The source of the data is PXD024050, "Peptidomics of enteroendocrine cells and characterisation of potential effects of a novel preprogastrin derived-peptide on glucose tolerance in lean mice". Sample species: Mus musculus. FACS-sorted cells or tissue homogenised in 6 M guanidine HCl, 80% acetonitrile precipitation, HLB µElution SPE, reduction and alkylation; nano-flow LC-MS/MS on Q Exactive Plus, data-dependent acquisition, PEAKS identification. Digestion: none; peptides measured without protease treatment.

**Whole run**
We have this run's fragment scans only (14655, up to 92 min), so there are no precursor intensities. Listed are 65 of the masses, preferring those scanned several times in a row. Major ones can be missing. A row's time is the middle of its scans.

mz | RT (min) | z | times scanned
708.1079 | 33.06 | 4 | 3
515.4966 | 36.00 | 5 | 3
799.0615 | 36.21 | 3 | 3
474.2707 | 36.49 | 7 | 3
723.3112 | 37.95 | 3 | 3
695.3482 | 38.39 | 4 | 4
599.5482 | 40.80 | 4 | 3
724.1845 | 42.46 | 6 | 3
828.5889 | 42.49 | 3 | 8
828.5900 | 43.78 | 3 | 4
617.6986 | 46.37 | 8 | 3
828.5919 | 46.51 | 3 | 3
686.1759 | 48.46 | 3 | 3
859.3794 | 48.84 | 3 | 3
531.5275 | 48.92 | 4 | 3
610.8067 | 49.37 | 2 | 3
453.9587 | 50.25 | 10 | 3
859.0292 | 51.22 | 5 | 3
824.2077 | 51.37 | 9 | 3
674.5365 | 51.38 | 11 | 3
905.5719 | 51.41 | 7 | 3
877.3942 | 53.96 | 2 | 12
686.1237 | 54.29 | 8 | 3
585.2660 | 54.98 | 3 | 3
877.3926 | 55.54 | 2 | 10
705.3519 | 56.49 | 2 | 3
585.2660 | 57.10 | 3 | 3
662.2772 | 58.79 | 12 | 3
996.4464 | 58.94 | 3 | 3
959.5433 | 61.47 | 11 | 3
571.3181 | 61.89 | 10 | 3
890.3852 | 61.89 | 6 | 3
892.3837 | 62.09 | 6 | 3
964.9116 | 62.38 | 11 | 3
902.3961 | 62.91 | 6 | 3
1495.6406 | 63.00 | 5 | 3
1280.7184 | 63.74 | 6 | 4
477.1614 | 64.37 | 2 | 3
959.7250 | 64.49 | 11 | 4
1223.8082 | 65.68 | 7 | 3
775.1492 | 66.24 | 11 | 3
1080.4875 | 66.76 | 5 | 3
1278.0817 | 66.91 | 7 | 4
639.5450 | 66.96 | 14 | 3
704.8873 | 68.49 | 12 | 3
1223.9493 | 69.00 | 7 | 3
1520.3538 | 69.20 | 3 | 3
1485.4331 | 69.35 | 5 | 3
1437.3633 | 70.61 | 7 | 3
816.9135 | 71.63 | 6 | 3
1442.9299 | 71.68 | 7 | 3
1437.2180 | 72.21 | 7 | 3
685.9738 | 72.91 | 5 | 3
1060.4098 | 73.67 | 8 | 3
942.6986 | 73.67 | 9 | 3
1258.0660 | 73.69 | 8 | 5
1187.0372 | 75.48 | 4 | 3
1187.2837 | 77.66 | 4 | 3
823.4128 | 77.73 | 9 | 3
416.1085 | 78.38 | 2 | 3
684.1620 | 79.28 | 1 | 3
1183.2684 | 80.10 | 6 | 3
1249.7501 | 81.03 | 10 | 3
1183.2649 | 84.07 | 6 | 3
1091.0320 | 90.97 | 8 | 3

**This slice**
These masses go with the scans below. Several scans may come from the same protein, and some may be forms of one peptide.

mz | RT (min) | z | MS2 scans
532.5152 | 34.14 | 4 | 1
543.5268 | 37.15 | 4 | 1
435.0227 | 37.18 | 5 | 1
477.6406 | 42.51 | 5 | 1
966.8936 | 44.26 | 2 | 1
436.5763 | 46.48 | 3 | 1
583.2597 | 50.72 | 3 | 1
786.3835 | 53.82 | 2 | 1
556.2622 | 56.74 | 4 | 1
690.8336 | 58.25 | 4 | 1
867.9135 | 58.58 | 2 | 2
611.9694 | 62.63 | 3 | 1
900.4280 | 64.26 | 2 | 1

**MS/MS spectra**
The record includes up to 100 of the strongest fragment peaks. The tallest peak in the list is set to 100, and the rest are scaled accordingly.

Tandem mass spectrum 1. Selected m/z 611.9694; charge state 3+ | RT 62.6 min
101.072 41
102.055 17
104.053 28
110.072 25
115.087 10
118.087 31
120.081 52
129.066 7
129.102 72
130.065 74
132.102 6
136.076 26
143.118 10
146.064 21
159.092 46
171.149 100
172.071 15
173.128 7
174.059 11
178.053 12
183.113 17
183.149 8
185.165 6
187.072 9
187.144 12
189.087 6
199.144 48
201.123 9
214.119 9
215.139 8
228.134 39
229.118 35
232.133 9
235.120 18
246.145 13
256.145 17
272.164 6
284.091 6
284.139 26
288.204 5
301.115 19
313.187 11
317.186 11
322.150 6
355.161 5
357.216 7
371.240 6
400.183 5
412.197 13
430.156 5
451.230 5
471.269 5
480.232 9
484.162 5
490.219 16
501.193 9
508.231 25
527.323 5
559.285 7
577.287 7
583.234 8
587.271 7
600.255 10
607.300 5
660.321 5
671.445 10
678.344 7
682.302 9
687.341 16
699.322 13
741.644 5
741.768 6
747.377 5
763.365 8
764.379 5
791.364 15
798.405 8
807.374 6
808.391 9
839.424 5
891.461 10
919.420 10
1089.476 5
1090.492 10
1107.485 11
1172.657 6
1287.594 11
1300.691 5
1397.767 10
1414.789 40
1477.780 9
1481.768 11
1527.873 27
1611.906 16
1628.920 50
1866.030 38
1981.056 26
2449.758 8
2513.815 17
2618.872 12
First choice: VVNGEEAVPHSWPWQV (prob. 90%)
Peak assignments: 118.09 (y1 +V), 246.15 (y2 +Q), 199.14 (b2 +VV), 313.19 (b3 +N), 798.41 (b8), 228.13 (y2-H2O), 229.12 (y2-NH3), 559.29 (y9-H2O(2+)), 682.30 (b7-NH3), 171.15 (a2), 301.12 (int NGE), 322.15 (int PHS), 400.18 (int VNGE), 412.20 (int PWQ), 430.16 (int NGEE), 508.23 (int PHSW), 791.36 (int PHSWPW), 101.07 (immonium Q), 102.06 (immonium E), 110.07 (immonium H), 159.09 (immonium W)

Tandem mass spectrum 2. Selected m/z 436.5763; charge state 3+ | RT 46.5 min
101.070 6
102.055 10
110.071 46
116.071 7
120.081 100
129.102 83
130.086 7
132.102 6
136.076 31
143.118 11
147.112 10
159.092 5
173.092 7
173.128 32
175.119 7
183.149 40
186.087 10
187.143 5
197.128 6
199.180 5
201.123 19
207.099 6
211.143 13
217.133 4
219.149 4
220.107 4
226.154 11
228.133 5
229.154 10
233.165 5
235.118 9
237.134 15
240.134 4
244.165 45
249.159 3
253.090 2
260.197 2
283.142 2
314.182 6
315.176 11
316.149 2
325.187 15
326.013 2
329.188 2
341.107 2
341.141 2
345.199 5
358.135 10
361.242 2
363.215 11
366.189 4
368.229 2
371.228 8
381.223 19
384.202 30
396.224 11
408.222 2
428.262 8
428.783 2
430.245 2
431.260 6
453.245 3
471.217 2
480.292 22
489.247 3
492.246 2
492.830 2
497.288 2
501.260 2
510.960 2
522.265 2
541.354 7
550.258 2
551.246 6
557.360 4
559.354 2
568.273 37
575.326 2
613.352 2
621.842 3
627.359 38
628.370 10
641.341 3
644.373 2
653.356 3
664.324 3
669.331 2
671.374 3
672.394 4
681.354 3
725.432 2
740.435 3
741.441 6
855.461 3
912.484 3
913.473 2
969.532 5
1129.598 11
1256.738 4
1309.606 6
First choice: PINAGDLFVHPK (prob. 99%)
Peak assignments: 147.11 (y1 +K), 244.17 (y2 +P), 381.22 (y3 +H), 480.29 (y4 +V), 627.36 (y5 +F), 314.18 (y5(2+)), 740.44 (y6 +L), 855.46 (y7 +D), 912.48 (y8 +G), 211.14 (b2 +PI), 325.19 (b3 +N), 396.22 (b4 +A), 453.25 (b5 +G), 568.27 (b6 +D), 681.35 (b7 +L), 129.10 (y1-H2O), 130.09 (y1-NH3), 226.15 (y2-H2O), 363.22 (y3-H2O), 550.26 (b6-H2O), 551.25 (b6-NH3), 664.32 (b7-NH3), 183.15 (a2), 368.23 (a4), 653.36 (a7), 186.09 (int NA), 228.13 (int IN), 235.12 (int HP), 237.13 (int VH), 358.14 (int NAGD), 384.20 (int FVH), 497.29 (int LFVH), 110.07 (immonium H), 120.08 (immonium F)

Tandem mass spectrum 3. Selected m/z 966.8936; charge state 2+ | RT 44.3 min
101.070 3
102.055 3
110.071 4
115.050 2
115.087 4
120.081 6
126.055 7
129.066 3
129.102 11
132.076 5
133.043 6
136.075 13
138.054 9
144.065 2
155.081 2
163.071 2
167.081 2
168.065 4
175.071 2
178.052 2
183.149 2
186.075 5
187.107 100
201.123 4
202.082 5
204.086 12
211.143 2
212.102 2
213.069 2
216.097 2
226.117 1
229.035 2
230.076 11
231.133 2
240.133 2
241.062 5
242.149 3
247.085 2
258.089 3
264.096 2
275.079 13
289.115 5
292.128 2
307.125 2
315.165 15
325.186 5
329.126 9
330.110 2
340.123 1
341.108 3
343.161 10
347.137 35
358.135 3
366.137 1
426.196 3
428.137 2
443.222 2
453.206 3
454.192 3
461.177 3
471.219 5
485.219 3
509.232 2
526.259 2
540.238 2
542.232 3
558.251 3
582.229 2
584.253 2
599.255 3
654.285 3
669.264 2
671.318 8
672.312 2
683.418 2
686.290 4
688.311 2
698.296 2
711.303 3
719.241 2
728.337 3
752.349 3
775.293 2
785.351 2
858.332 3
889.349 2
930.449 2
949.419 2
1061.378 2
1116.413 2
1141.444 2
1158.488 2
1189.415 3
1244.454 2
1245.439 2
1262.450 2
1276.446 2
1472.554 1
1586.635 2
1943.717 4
First choice: GGDIQSGC[+57.0215]NGDSGGPLNC[+57.0215]PA (prob. 99%)
Peak assignments: 187.11 (y2 +PA), 347.14 (y3 +C[+57.0215]), 461.18 (y4 +N), 671.32 (y6 +PL), 728.34 (y7 +G), 785.35 (y8 +G), 1158.49 (y12), 115.05 (b2 +GG), 230.08 (b3 +D), 343.16 (b4 +I), 471.22 (b5 +Q), 558.25 (b6 +S), 775.29 (b8 +GC[+57.0215]), 889.35 (b9 +N), 1061.38 (b11 +GD), 1262.45 (b14 +SGG), 1586.64 (b17 +PLN), 329.13 (y3-H2O), 654.29 (y6-NH3), 711.30 (y7-NH3), 1141.44 (y12-NH3), 453.21 (b5-H2O), 454.19 (b5-NH3), 540.24 (b6-H2O), 1244.45 (b14-H2O), 1245.44 (b14-NH3), 202.08 (a3), 315.17 (a4), 443.22 (a5), 155.08 (int GP), 183.15 (int PL-CO), 211.14 (int PL), 212.10 (int GGP), 216.10 (int QS), 242.15 (int IQ), 247.09 (int C[+57.0215]N-CO), 258.09 (int C[+57.0215]P), 275.08 (int C[+57.0215]N), 325.19 (int PLN), 485.22 (int PLNC[+57.0215]), 101.07 (immonium Q), 133.04 (immonium C(cam))

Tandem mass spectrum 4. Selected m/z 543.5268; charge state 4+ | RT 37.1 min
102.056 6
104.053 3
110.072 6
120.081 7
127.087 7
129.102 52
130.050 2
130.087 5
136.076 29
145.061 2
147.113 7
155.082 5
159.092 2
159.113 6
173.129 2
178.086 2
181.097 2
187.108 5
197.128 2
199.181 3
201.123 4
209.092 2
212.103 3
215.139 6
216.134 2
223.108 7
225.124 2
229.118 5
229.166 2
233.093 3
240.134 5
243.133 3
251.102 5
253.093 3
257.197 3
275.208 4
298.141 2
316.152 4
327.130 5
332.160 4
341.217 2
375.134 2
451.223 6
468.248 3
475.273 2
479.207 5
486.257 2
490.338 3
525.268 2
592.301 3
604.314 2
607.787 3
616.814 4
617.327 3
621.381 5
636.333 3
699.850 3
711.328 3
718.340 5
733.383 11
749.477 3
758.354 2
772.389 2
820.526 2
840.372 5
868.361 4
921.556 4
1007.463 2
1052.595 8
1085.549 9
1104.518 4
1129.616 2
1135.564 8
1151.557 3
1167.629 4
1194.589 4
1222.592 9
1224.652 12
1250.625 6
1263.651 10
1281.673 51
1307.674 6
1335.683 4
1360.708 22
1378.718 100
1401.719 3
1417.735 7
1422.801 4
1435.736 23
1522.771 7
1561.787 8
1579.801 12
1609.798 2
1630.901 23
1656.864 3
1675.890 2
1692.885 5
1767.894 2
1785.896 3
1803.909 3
First choice: YSVELGSGPGGDMTAKMSKKK (prob. 99%)
Peak assignments: 147.11 (y1 +K), 275.21 (y2 +K), 490.34 (y4 +SK), 621.38 (y5 +M), 749.48 (y6 +K), 921.56 (y8 +TA), 1052.60 (y9 +M), 1167.63 (y10 +D), 1224.65 (y11 +G), 1281.67 (y12 +G), 1378.72 (y13 +P), 1435.74 (y14 +G), 1522.77 (y15 +S), 1579.80 (y16 +G), 1692.89 (y17 +L), 251.10 (b2 +YS), 479.21 (b4 +VE), 592.30 (b5 +L), 129.10 (y1-H2O), 130.09 (y1-NH3), 257.20 (y2-H2O), 604.31 (y11-NH3(2+)), 1263.65 (y12-H2O), 1360.71 (y13-H2O), 1417.74 (y14-H2O), 1561.79 (y16-H2O), 1803.91 (y18-H2O), 233.09 (b2-H2O), 332.16 (b3-H2O), 718.34 (b7-H2O), 223.11 (a2), 451.22 (a4), 127.09 (int GP-CO), 145.06 (int GS), 155.08 (int GP), 159.11 (int SV-CO), 187.11 (int SV), 201.12 (int VE-CO), 212.10 (int GPG), 215.14 (int EL-CO), 216.13 (int SK), 225.12 (int EL-H2O), 229.12 (int VE), 243.13 (int EL), 298.14 (int SVE-H2O), 316.15 (int SVE), 327.13 (int PGGD), 475.27 (int KMSK), 102.06 (immonium E), 104.05 (immonium M), 136.08 (immonium Y)

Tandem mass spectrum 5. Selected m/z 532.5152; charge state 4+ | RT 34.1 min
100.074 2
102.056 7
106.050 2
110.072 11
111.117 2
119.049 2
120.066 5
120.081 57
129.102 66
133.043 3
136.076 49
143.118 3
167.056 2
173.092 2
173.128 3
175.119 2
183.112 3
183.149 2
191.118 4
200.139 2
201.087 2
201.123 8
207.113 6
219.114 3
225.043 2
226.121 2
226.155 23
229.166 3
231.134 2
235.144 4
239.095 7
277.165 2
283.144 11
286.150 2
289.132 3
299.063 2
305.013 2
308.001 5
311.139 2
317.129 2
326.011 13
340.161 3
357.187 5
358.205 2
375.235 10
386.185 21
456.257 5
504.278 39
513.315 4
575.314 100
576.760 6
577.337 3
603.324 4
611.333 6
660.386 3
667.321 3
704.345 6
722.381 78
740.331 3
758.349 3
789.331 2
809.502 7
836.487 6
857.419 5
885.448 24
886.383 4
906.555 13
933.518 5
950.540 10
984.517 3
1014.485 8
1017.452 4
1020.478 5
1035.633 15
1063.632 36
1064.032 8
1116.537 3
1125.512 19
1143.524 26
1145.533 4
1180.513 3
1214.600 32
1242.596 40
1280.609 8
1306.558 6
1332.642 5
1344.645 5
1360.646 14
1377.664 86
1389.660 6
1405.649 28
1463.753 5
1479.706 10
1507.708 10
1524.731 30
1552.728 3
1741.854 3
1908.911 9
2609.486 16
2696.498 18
First choice: PKC[+57.0215]PKC[+57.0215]DKEVYFAERVT (prob. 98%)
Peak assignments: 120.07 (y1 +T), 375.24 (y3 +RV), 504.28 (y4 +E), 575.31 (y5 +A), 722.38 (y6 +F), 885.45 (y7 +Y), 984.52 (y8 +V), 1741.85 (y14), 226.16 (b2 +PK), 386.19 (b3 +C[+57.0215]), 611.33 (b5 +PK), 886.38 (b7 +C[+57.0215]D), 1014.49 (b8 +K), 1143.52 (b9 +E), 1242.60 (b10 +V), 1405.65 (b11 +Y), 1552.73 (b12 +F), 1908.91 (b15 +AER), 102.06 (y1-H2O), 201.12 (y2-H2O), 358.21 (y3-NH3), 1125.51 (b9-H2O), 1214.60 (a10), 1377.66 (a11), 1524.73 (a12), 173.09 (int AE-CO), 191.12 (int FA-CO), 201.09 (int AE), 219.11 (int FA), 283.14 (int YF-CO), 286.15 (int ER), 289.13 (int KC[+57.0215]), 311.14 (int YF), 357.19 (int AER), 456.26 (int AERV), 758.35 (int PKC[+57.0215]DKE), 120.08 (immonium F), 133.04 (immonium C(cam)), 136.08 (immonium Y)

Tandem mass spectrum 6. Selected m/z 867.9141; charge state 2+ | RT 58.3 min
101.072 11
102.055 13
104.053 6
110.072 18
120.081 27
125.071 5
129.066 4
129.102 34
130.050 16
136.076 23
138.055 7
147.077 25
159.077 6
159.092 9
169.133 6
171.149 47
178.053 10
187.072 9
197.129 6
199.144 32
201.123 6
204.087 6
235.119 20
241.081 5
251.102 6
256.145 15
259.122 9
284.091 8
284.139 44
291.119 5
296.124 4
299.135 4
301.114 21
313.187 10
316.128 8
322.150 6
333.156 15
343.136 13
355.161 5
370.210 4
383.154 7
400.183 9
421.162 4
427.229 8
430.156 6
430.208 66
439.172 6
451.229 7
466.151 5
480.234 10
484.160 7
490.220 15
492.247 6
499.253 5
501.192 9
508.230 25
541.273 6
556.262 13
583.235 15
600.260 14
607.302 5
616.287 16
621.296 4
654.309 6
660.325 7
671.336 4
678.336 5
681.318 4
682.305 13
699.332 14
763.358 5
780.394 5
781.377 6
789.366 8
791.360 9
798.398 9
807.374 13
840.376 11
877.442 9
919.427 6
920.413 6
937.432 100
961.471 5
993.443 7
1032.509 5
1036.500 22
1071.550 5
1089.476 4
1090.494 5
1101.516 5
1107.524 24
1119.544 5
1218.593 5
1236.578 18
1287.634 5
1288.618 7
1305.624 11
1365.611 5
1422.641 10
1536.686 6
Compared with scan 1, this peptide measures about 99.07 Da lighter. Shared peaks include that scan's b2, b3 and b8. Shifted by that mass: that scan's y2 to 147.08 (y1 here).
First choice: VVNGEEAVPHSWPWQ (prob. 99%)
Peak assignments: 147.08 (y1 +Q), 333.16 (y2 +W), 430.21 (y3 +P), 616.29 (y4 +W), 840.38 (y6 +HS), 937.43 (y7 +P), 1036.50 (y8 +V), 1236.58 (y10 +EA), 1365.61 (y11 +E), 1422.64 (y12 +G), 1536.69 (y13 +N), 199.14 (b2 +VV), 313.19 (b3 +N), 370.21 (b4 +G), 499.25 (b5 +E), 699.33 (b7 +EA), 798.40 (b8 +V), 1032.51 (b10 +PH), 1119.54 (b11 +S), 1305.62 (b12 +W), 129.07 (y1-H2O), 130.05 (y1-NH3), 316.13 (y2-NH3), 919.43 (y7-H2O), 920.41 (y7-NH3), 681.32 (b7-H2O), 682.31 (b7-NH3), 780.39 (b8-H2O), 781.38 (b8-NH3), 877.44 (b9-H2O), 171.15 (a2), 671.34 (a7), 159.08 (int GE-CO), 169.13 (int VP-CO), 187.07 (int GE), 197.13 (int VP), 235.12 (int PH), 256.15 (int WP-CO), 284.14 (int WP), 301.11 (int NGE), 322.15 (int PHS), 400.18 (int VNGE), 430.16 (int NGEE), 508.23 (int PHSW), 791.36 (int PHSWPW), 101.07 (immonium Q), 102.06 (immonium E), 110.07 (immonium H), 159.09 (immonium W)

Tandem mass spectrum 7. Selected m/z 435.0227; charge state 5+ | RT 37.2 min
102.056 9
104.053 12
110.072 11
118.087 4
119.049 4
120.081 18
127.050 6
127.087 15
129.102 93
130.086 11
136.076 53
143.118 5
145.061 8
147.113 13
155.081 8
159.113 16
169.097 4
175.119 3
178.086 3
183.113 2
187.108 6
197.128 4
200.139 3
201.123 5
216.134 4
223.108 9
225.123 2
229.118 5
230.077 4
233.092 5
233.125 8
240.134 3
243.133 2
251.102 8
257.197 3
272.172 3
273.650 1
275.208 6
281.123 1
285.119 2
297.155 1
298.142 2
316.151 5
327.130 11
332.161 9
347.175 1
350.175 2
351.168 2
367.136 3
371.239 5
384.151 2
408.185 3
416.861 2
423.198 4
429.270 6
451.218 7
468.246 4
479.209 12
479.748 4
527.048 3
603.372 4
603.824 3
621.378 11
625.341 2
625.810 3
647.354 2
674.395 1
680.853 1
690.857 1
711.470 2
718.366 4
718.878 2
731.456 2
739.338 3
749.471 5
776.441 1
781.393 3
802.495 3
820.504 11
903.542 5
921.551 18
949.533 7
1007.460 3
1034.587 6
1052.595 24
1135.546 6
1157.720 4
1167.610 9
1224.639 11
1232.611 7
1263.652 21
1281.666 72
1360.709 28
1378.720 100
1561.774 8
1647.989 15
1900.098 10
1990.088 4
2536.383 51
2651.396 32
Same neutral mass as scan 4, in a different charge state and at about the same time. Shared peaks include that scan's y5, y6, y8, y9, y10, y11, y12 and y13.
First choice: YSVELGSGPGGDMTAKMSKKK (prob. 99%)
Peak assignments: 147.11 (y1 +K), 275.21 (y2 +K), 621.38 (y5 +MSK), 749.47 (y6 +K), 820.50 (y7 +A), 921.55 (y8 +T), 1052.60 (y9 +M), 1167.61 (y10 +D), 1224.64 (y11 +G), 1281.67 (y12 +G), 1378.72 (y13 +P), 718.37 (y14(2+) +G), 251.10 (b2 +YS), 350.18 (b3 +V), 479.21 (b4 +E), 129.10 (y1-H2O), 130.09 (y1-NH3), 257.20 (y2-H2O), 603.37 (y5-H2O), 731.46 (y6-H2O), 802.50 (y7-H2O), 903.54 (y8-H2O), 1034.59 (y9-H2O), 603.82 (y11-H2O(2+)), 1263.65 (y12-H2O), 1360.71 (y13-H2O), 680.85 (y13-H2O(2+)), 1561.77 (y16-H2O), 781.39 (y16-H2O(2+)), 233.09 (b2-H2O), 332.16 (b3-H2O), 223.11 (a2), 451.22 (a4), 127.05 (int GS-H2O), 127.09 (int GP-CO), 145.06 (int GS), 155.08 (int GP), 159.11 (int SV-CO), 169.10 (int SV-H2O), 187.11 (int SV), 200.14 (int AK), 201.12 (int VE-CO), 216.13 (int SK), 225.12 (int EL-H2O), 229.12 (int VE), 230.08 (int GGD), 243.13 (int EL), 298.14 (int SVE-H2O), 316.15 (int SVE), 327.13 (int PGGD), 347.18 (int KMS), 102.06 (immonium E), 104.05 (immonium M), 136.08 (immonium Y)

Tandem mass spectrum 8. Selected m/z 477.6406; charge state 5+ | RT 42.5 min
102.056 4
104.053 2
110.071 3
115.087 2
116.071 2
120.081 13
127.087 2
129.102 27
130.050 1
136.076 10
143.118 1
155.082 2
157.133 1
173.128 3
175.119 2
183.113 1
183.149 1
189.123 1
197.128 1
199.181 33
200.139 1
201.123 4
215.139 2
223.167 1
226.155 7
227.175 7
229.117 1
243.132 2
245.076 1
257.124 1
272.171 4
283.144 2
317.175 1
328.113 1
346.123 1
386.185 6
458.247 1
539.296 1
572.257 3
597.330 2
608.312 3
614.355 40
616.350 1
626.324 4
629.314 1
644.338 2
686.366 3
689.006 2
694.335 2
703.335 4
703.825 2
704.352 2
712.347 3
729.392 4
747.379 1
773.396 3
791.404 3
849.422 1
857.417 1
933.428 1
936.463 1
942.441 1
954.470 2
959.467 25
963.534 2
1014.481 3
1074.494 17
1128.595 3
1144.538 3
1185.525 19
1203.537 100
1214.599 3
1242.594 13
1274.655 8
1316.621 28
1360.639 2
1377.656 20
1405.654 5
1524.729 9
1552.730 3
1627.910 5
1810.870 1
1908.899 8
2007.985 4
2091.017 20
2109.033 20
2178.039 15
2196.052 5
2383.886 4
Compared with scan 5, this peptide measures about 257.13 Da heavier. Recurring here: scan 5's b2, b3, b8, b10, b11, b12 and b15.
First choice: PKC[+57.0215]PKC[+57.0215]DKEVYFAERVTSLG (prob. 98%)
Peak assignments: 189.12 (y2 +LG), 226.16 (b2 +PK), 386.19 (b3 +C[+57.0215]), 1014.48 (b8), 572.26 (b9(2+) +E), 1242.59 (b10 +V), 1405.65 (b11 +Y), 703.34 (b11(2+)), 1552.73 (b12 +F), 1908.90 (b15 +AER), 2007.99 (b16 +V), 2109.03 (b17 +T), 2196.05 (b18 +S), 614.36 (y6-H2O), 694.34 (b11-H2O(2+)), 2091.02 (b17-H2O), 2178.04 (b18-H2O), 1214.60 (a10), 1377.66 (a11), 1524.73 (a12), 102.06 (immonium E), 120.08 (immonium F), 136.08 (immonium Y)

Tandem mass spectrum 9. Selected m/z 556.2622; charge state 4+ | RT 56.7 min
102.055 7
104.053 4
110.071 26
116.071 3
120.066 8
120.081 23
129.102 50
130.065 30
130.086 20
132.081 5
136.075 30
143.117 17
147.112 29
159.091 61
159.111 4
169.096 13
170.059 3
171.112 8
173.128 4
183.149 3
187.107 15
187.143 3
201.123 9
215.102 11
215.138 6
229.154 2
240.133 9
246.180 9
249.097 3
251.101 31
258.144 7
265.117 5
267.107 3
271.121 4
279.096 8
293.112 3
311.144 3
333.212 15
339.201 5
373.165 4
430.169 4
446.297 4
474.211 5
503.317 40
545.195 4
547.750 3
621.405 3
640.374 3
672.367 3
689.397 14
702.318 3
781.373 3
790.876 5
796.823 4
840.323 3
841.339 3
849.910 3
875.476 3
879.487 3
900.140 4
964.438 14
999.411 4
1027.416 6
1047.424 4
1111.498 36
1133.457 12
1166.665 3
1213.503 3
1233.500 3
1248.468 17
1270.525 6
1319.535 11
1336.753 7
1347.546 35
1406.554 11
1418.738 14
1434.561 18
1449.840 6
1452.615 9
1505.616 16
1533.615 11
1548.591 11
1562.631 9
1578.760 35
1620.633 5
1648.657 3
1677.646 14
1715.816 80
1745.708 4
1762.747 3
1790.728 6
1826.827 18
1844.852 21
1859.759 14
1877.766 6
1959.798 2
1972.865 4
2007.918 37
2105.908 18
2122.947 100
First choice: VDYEHC[+57.0215]SRWNWWGLSVK (prob. 99%)
Peak assignments: 147.11 (y1 +K), 246.18 (y2 +V), 333.21 (y3 +S), 446.30 (y4 +L), 503.32 (y5 +G), 689.40 (y6 +W), 875.48 (y7 +W), 1418.74 (y11), 1578.76 (y12 +C[+57.0215]), 1715.82 (y13 +H), 1844.85 (y14 +E), 2007.92 (y15 +Y), 2122.95 (y16 +D), 215.10 (b2 +VD), 1047.42 (b8), 1233.50 (b9 +W), 1347.55 (b10 +N), 1533.62 (b11 +W), 129.10 (y1-H2O), 130.09 (y1-NH3), 229.15 (y2-NH3), 215.14 (y4-NH3(2+)), 672.37 (y6-NH3), 781.37 (y12-NH3(2+)), 2105.91 (y16-NH3), 1959.80 (b15-NH3), 187.11 (a2), 143.12 (int GL-CO), 171.11 (int GL), 173.13 (int LS-CO), 201.12 (int LS), 240.13 (int GLS-H2O), 249.10 (int EH-H2O), 251.10 (int DY-CO), 258.14 (int GLS), 265.12 (int YE-CO), 267.11 (int EH), 279.10 (int DY), 293.11 (int YE), 373.17 (int WW), 430.17 (int YEH), 545.20 (int DYEH), 102.06 (immonium E), 110.07 (immonium H), 136.08 (immonium Y), 159.09 (immonium W)

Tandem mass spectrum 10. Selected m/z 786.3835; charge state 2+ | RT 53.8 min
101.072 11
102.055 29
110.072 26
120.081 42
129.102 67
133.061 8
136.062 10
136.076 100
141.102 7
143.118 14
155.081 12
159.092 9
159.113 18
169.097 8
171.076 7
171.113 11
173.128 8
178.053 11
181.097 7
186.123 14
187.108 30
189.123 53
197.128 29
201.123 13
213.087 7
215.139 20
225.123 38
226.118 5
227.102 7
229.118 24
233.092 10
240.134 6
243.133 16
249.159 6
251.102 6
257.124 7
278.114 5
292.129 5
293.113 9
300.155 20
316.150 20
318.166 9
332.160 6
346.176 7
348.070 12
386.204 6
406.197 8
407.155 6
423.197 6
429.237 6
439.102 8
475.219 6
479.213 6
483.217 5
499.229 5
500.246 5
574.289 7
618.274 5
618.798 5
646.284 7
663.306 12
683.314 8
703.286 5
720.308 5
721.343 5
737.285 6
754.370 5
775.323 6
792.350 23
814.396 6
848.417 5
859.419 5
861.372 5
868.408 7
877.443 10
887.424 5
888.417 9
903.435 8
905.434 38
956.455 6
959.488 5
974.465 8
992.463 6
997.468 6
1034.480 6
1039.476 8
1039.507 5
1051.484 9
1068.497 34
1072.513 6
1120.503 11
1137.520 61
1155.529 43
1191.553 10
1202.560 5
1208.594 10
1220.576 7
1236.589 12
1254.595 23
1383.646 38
First choice: GKAENYELYSVELG (prob. 99%)
Peak assignments: 189.12 (y2 +LG), 318.17 (y3 +E), 1072.51 (y9), 186.12 (b2 +GK), 386.20 (b4 +AE), 500.25 (b5 +N), 663.31 (b6 +Y), 792.35 (b7 +E), 905.43 (b8 +L), 1068.50 (b9 +Y), 1155.53 (b10 +S), 1254.60 (b11 +V), 1383.65 (b12 +E), 171.11 (y2-H2O), 300.16 (y3-H2O), 169.10 (b2-NH3), 240.13 (b3-NH3), 483.22 (b5-NH3), 646.28 (b6-NH3), 775.32 (b7-NH3), 887.42 (b8-H2O), 888.42 (b8-NH3), 1051.48 (b9-NH3), 1137.52 (b10-H2O), 1236.59 (b11-H2O), 618.80 (b11-H2O(2+)), 683.31 (b12-H2O(2+)), 877.44 (a8), 159.11 (int SV-CO), 187.11 (int SV), 201.12 (int VE-CO), 215.14 (int EL-CO), 225.12 (int EL-H2O), 229.12 (int VE), 233.09 (int YS-H2O), 243.13 (int EL), 251.10 (int YS), 278.11 (int NY), 293.11 (int YE), 316.15 (int SVE), 406.20 (int YEL), 407.16 (int ENY), 429.24 (int SVEL), 479.21 (int YSVE), 102.06 (immonium E), 136.08 (immonium Y)

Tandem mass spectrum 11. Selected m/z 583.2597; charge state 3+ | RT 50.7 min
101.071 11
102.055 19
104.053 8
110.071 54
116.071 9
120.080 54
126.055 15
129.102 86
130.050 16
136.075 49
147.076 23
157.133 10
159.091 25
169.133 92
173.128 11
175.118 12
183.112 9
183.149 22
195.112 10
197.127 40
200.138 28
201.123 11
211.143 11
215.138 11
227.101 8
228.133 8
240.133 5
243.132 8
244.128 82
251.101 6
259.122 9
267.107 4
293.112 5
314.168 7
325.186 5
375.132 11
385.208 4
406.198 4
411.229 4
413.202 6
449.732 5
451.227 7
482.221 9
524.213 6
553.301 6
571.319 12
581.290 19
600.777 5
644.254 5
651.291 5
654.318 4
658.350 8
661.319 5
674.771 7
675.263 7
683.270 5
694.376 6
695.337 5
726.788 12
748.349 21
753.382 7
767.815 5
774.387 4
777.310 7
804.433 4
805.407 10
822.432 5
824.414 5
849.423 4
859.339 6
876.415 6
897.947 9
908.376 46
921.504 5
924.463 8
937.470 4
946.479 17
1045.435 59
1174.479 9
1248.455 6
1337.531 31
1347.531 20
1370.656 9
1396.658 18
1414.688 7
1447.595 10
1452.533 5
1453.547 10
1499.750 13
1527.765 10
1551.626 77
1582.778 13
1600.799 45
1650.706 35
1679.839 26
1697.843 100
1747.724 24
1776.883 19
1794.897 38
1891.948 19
First choice: PVVDYEHC[+57.0215]SRWNW (prob. 99%)
Peak assignments: 661.32 (y4), 748.35 (y5 +S), 908.38 (y6 +C[+57.0215]), 1045.44 (y7 +H), 1174.48 (y8 +E), 1337.53 (y9 +Y), 726.79 (y10(2+) +D), 1551.63 (y11 +V), 1650.71 (y12 +V), 197.13 (b2 +PV), 767.82 (y11-NH3(2+)), 169.13 (a2), 314.17 (int VVD), 102.06 (immonium E), 110.07 (immonium H), 136.08 (immonium Y), 159.09 (immonium W)

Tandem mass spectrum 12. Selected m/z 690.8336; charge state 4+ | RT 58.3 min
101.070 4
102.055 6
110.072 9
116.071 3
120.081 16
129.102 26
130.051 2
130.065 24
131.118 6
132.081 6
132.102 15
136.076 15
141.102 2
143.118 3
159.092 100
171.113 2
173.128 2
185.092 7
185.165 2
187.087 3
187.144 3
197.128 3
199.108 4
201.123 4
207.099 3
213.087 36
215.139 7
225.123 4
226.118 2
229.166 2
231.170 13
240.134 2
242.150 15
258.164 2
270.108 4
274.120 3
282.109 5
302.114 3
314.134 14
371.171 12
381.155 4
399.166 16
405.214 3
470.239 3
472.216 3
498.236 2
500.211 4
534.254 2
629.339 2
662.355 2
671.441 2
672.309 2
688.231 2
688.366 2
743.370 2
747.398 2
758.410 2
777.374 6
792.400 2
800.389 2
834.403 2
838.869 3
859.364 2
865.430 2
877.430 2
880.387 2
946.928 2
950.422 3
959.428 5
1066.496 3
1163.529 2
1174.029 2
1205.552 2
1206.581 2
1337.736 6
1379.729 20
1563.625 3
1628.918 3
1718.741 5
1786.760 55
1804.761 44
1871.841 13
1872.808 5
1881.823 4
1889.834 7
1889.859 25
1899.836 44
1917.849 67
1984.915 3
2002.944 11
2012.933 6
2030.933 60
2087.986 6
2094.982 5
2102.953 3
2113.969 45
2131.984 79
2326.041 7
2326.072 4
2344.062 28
First choice: LQYEKDGSFHHTC[+57.0215]GGSLITPDWVL (prob. 99%)
Peak assignments: 132.10 (y1 +L), 231.17 (y2 +V), 629.34 (y5 +PDW), 242.15 (b2 +LQ), 405.21 (b3 +Y), 534.25 (b4 +E), 662.36 (b5 +K), 777.37 (b6 +D), 834.40 (b7 +G), 1205.55 (b10 +SFH), 859.36 (b15(2+)), 1804.76 (b16 +S), 1917.85 (b17 +L), 959.43 (b17(2+)), 2030.93 (b18 +I), 2131.98 (b19 +T), 1066.50 (b19(2+)), 2344.06 (b21 +PD), 225.12 (b2-NH3), 1786.76 (b16-H2O), 1899.84 (b17-H2O), 950.42 (b17-H2O(2+)), 2012.93 (b18-H2O), 2113.97 (b19-H2O), 2326.04 (b21-H2O), 1163.53 (b21-H2O(2+)), 1889.86 (a17), 2002.94 (a18), 171.11 (int TP-CO), 173.13 (int SL-CO), 185.09 (int PD-CO), 187.14 (int IT-CO), 197.13 (int IT-H2O), 199.11 (int TP), 201.12 (int SL), 213.09 (int PD), 215.14 (int IT), 274.12 (int DW-CO), 302.11 (int DW), 314.13 (int TPD), 399.17 (int PDW), 498.24 (int PDWV), 500.21 (int TPDW), 101.07 (immonium Q), 102.06 (immonium E), 110.07 (immonium H), 120.08 (immonium F), 136.08 (immonium Y), 159.09 (immonium W)

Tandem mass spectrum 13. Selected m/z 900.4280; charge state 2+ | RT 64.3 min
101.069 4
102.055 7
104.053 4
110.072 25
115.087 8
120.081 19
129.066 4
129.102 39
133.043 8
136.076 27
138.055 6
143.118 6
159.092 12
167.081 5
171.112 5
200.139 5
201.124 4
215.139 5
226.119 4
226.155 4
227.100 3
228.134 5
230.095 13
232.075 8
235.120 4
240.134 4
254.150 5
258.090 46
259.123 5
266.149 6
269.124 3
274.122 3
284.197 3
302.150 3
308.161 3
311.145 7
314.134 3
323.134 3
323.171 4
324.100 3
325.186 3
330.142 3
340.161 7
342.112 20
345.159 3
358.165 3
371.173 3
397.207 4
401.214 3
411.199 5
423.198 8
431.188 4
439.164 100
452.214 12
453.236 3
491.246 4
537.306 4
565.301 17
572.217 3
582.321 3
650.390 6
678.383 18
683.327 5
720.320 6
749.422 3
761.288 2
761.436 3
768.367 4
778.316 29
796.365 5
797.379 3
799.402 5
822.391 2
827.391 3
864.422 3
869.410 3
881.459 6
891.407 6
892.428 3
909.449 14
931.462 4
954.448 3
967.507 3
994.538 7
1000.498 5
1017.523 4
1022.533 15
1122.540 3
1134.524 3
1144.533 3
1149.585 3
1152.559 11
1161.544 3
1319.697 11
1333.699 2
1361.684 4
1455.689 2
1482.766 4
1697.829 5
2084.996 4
First choice: AC[+57.0215]LPPAGEILPNGAPC[+57.0215]Y (prob. 90%)
Peak assignments: 342.11 (y2 +C[+57.0215]Y), 439.16 (y3 +P), 778.32 (y7), 891.41 (y8 +L), 1455.69 (y14), 232.08 (b2 +AC[+57.0215]), 345.16 (b3 +L), 796.37 (b8), 909.45 (b9 +I), 1022.53 (b10 +L), 1361.68 (b14), 324.10 (y2-H2O), 761.29 (y7-NH3), 768.37 (a8), 881.46 (a9), 994.54 (a10), 1333.70 (a14), 226.12 (int PAG), 266.15 (int PPA), 269.12 (int PNG), 323.17 (int PPAG), 325.19 (int LPN), 340.16 (int PNGA), 371.17 (int C[+57.0215]LP), 452.21 (int PPAGE), 565.30 (int PPAGEI), 102.06 (immonium E), 133.04 (immonium C(cam)), 136.08 (immonium Y)

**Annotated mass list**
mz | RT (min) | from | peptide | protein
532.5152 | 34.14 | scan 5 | PKC[+57.0215]PKC[+57.0215]DKEVYFAERVT | Crip1
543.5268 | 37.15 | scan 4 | YSVELGSGPGGDMTAKMSKKK | Atp4a
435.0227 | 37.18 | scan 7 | YSVELGSGPGGDMTAKMSKKK | Atp4a
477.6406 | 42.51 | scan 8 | PKC[+57.0215]PKC[+57.0215]DKEVYFAERVTSLG | Crip1
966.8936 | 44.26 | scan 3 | GGDIQSGC[+57.0215]NGDSGGPLNC[+57.0215]PA | Cela3b
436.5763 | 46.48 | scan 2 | PINAGDLFVHPK | Cela3b
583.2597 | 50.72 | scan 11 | PVVDYEHC[+57.0215]SRWNW | Cela3b
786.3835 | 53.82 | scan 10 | GKAENYELYSVELG | Atp4a
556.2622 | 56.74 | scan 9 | VDYEHC[+57.0215]SRWNWWGLSVK | Cela3b
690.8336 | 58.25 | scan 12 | LQYEKDGSFHHTC[+57.0215]GGSLITPDWVL | Cela3b
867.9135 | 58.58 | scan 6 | VVNGEEAVPHSWPWQ | Cela3b
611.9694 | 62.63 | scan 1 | VVNGEEAVPHSWPWQV | Cela3b
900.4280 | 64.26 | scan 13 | AC[+57.0215]LPPAGEILPNGAPC[+57.0215]Y | Cela3b

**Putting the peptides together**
- Scans 1, 2, 3, 6, 9, 11, 12 and 13: 8 peptides of Chymotrypsin-like elastase family member 3B (Cela3b, Q9CQ52). These scans cover residues 28-43, 45-68, 100-111, 141-157, 180-198 and 205-224 of its 269 residues.
- Scans 4, 7 and 10: 2 peptides of Potassium-transporting ATPase alpha chain 1 (Atp4a, Q64436). These scans cover residues 2-30 of its 1034 residues.
- Scans 5 and 8: 2 peptides of Cysteine-rich protein 1 (Crip1, P63254). These scans cover residues 2-21 of its 77 residues.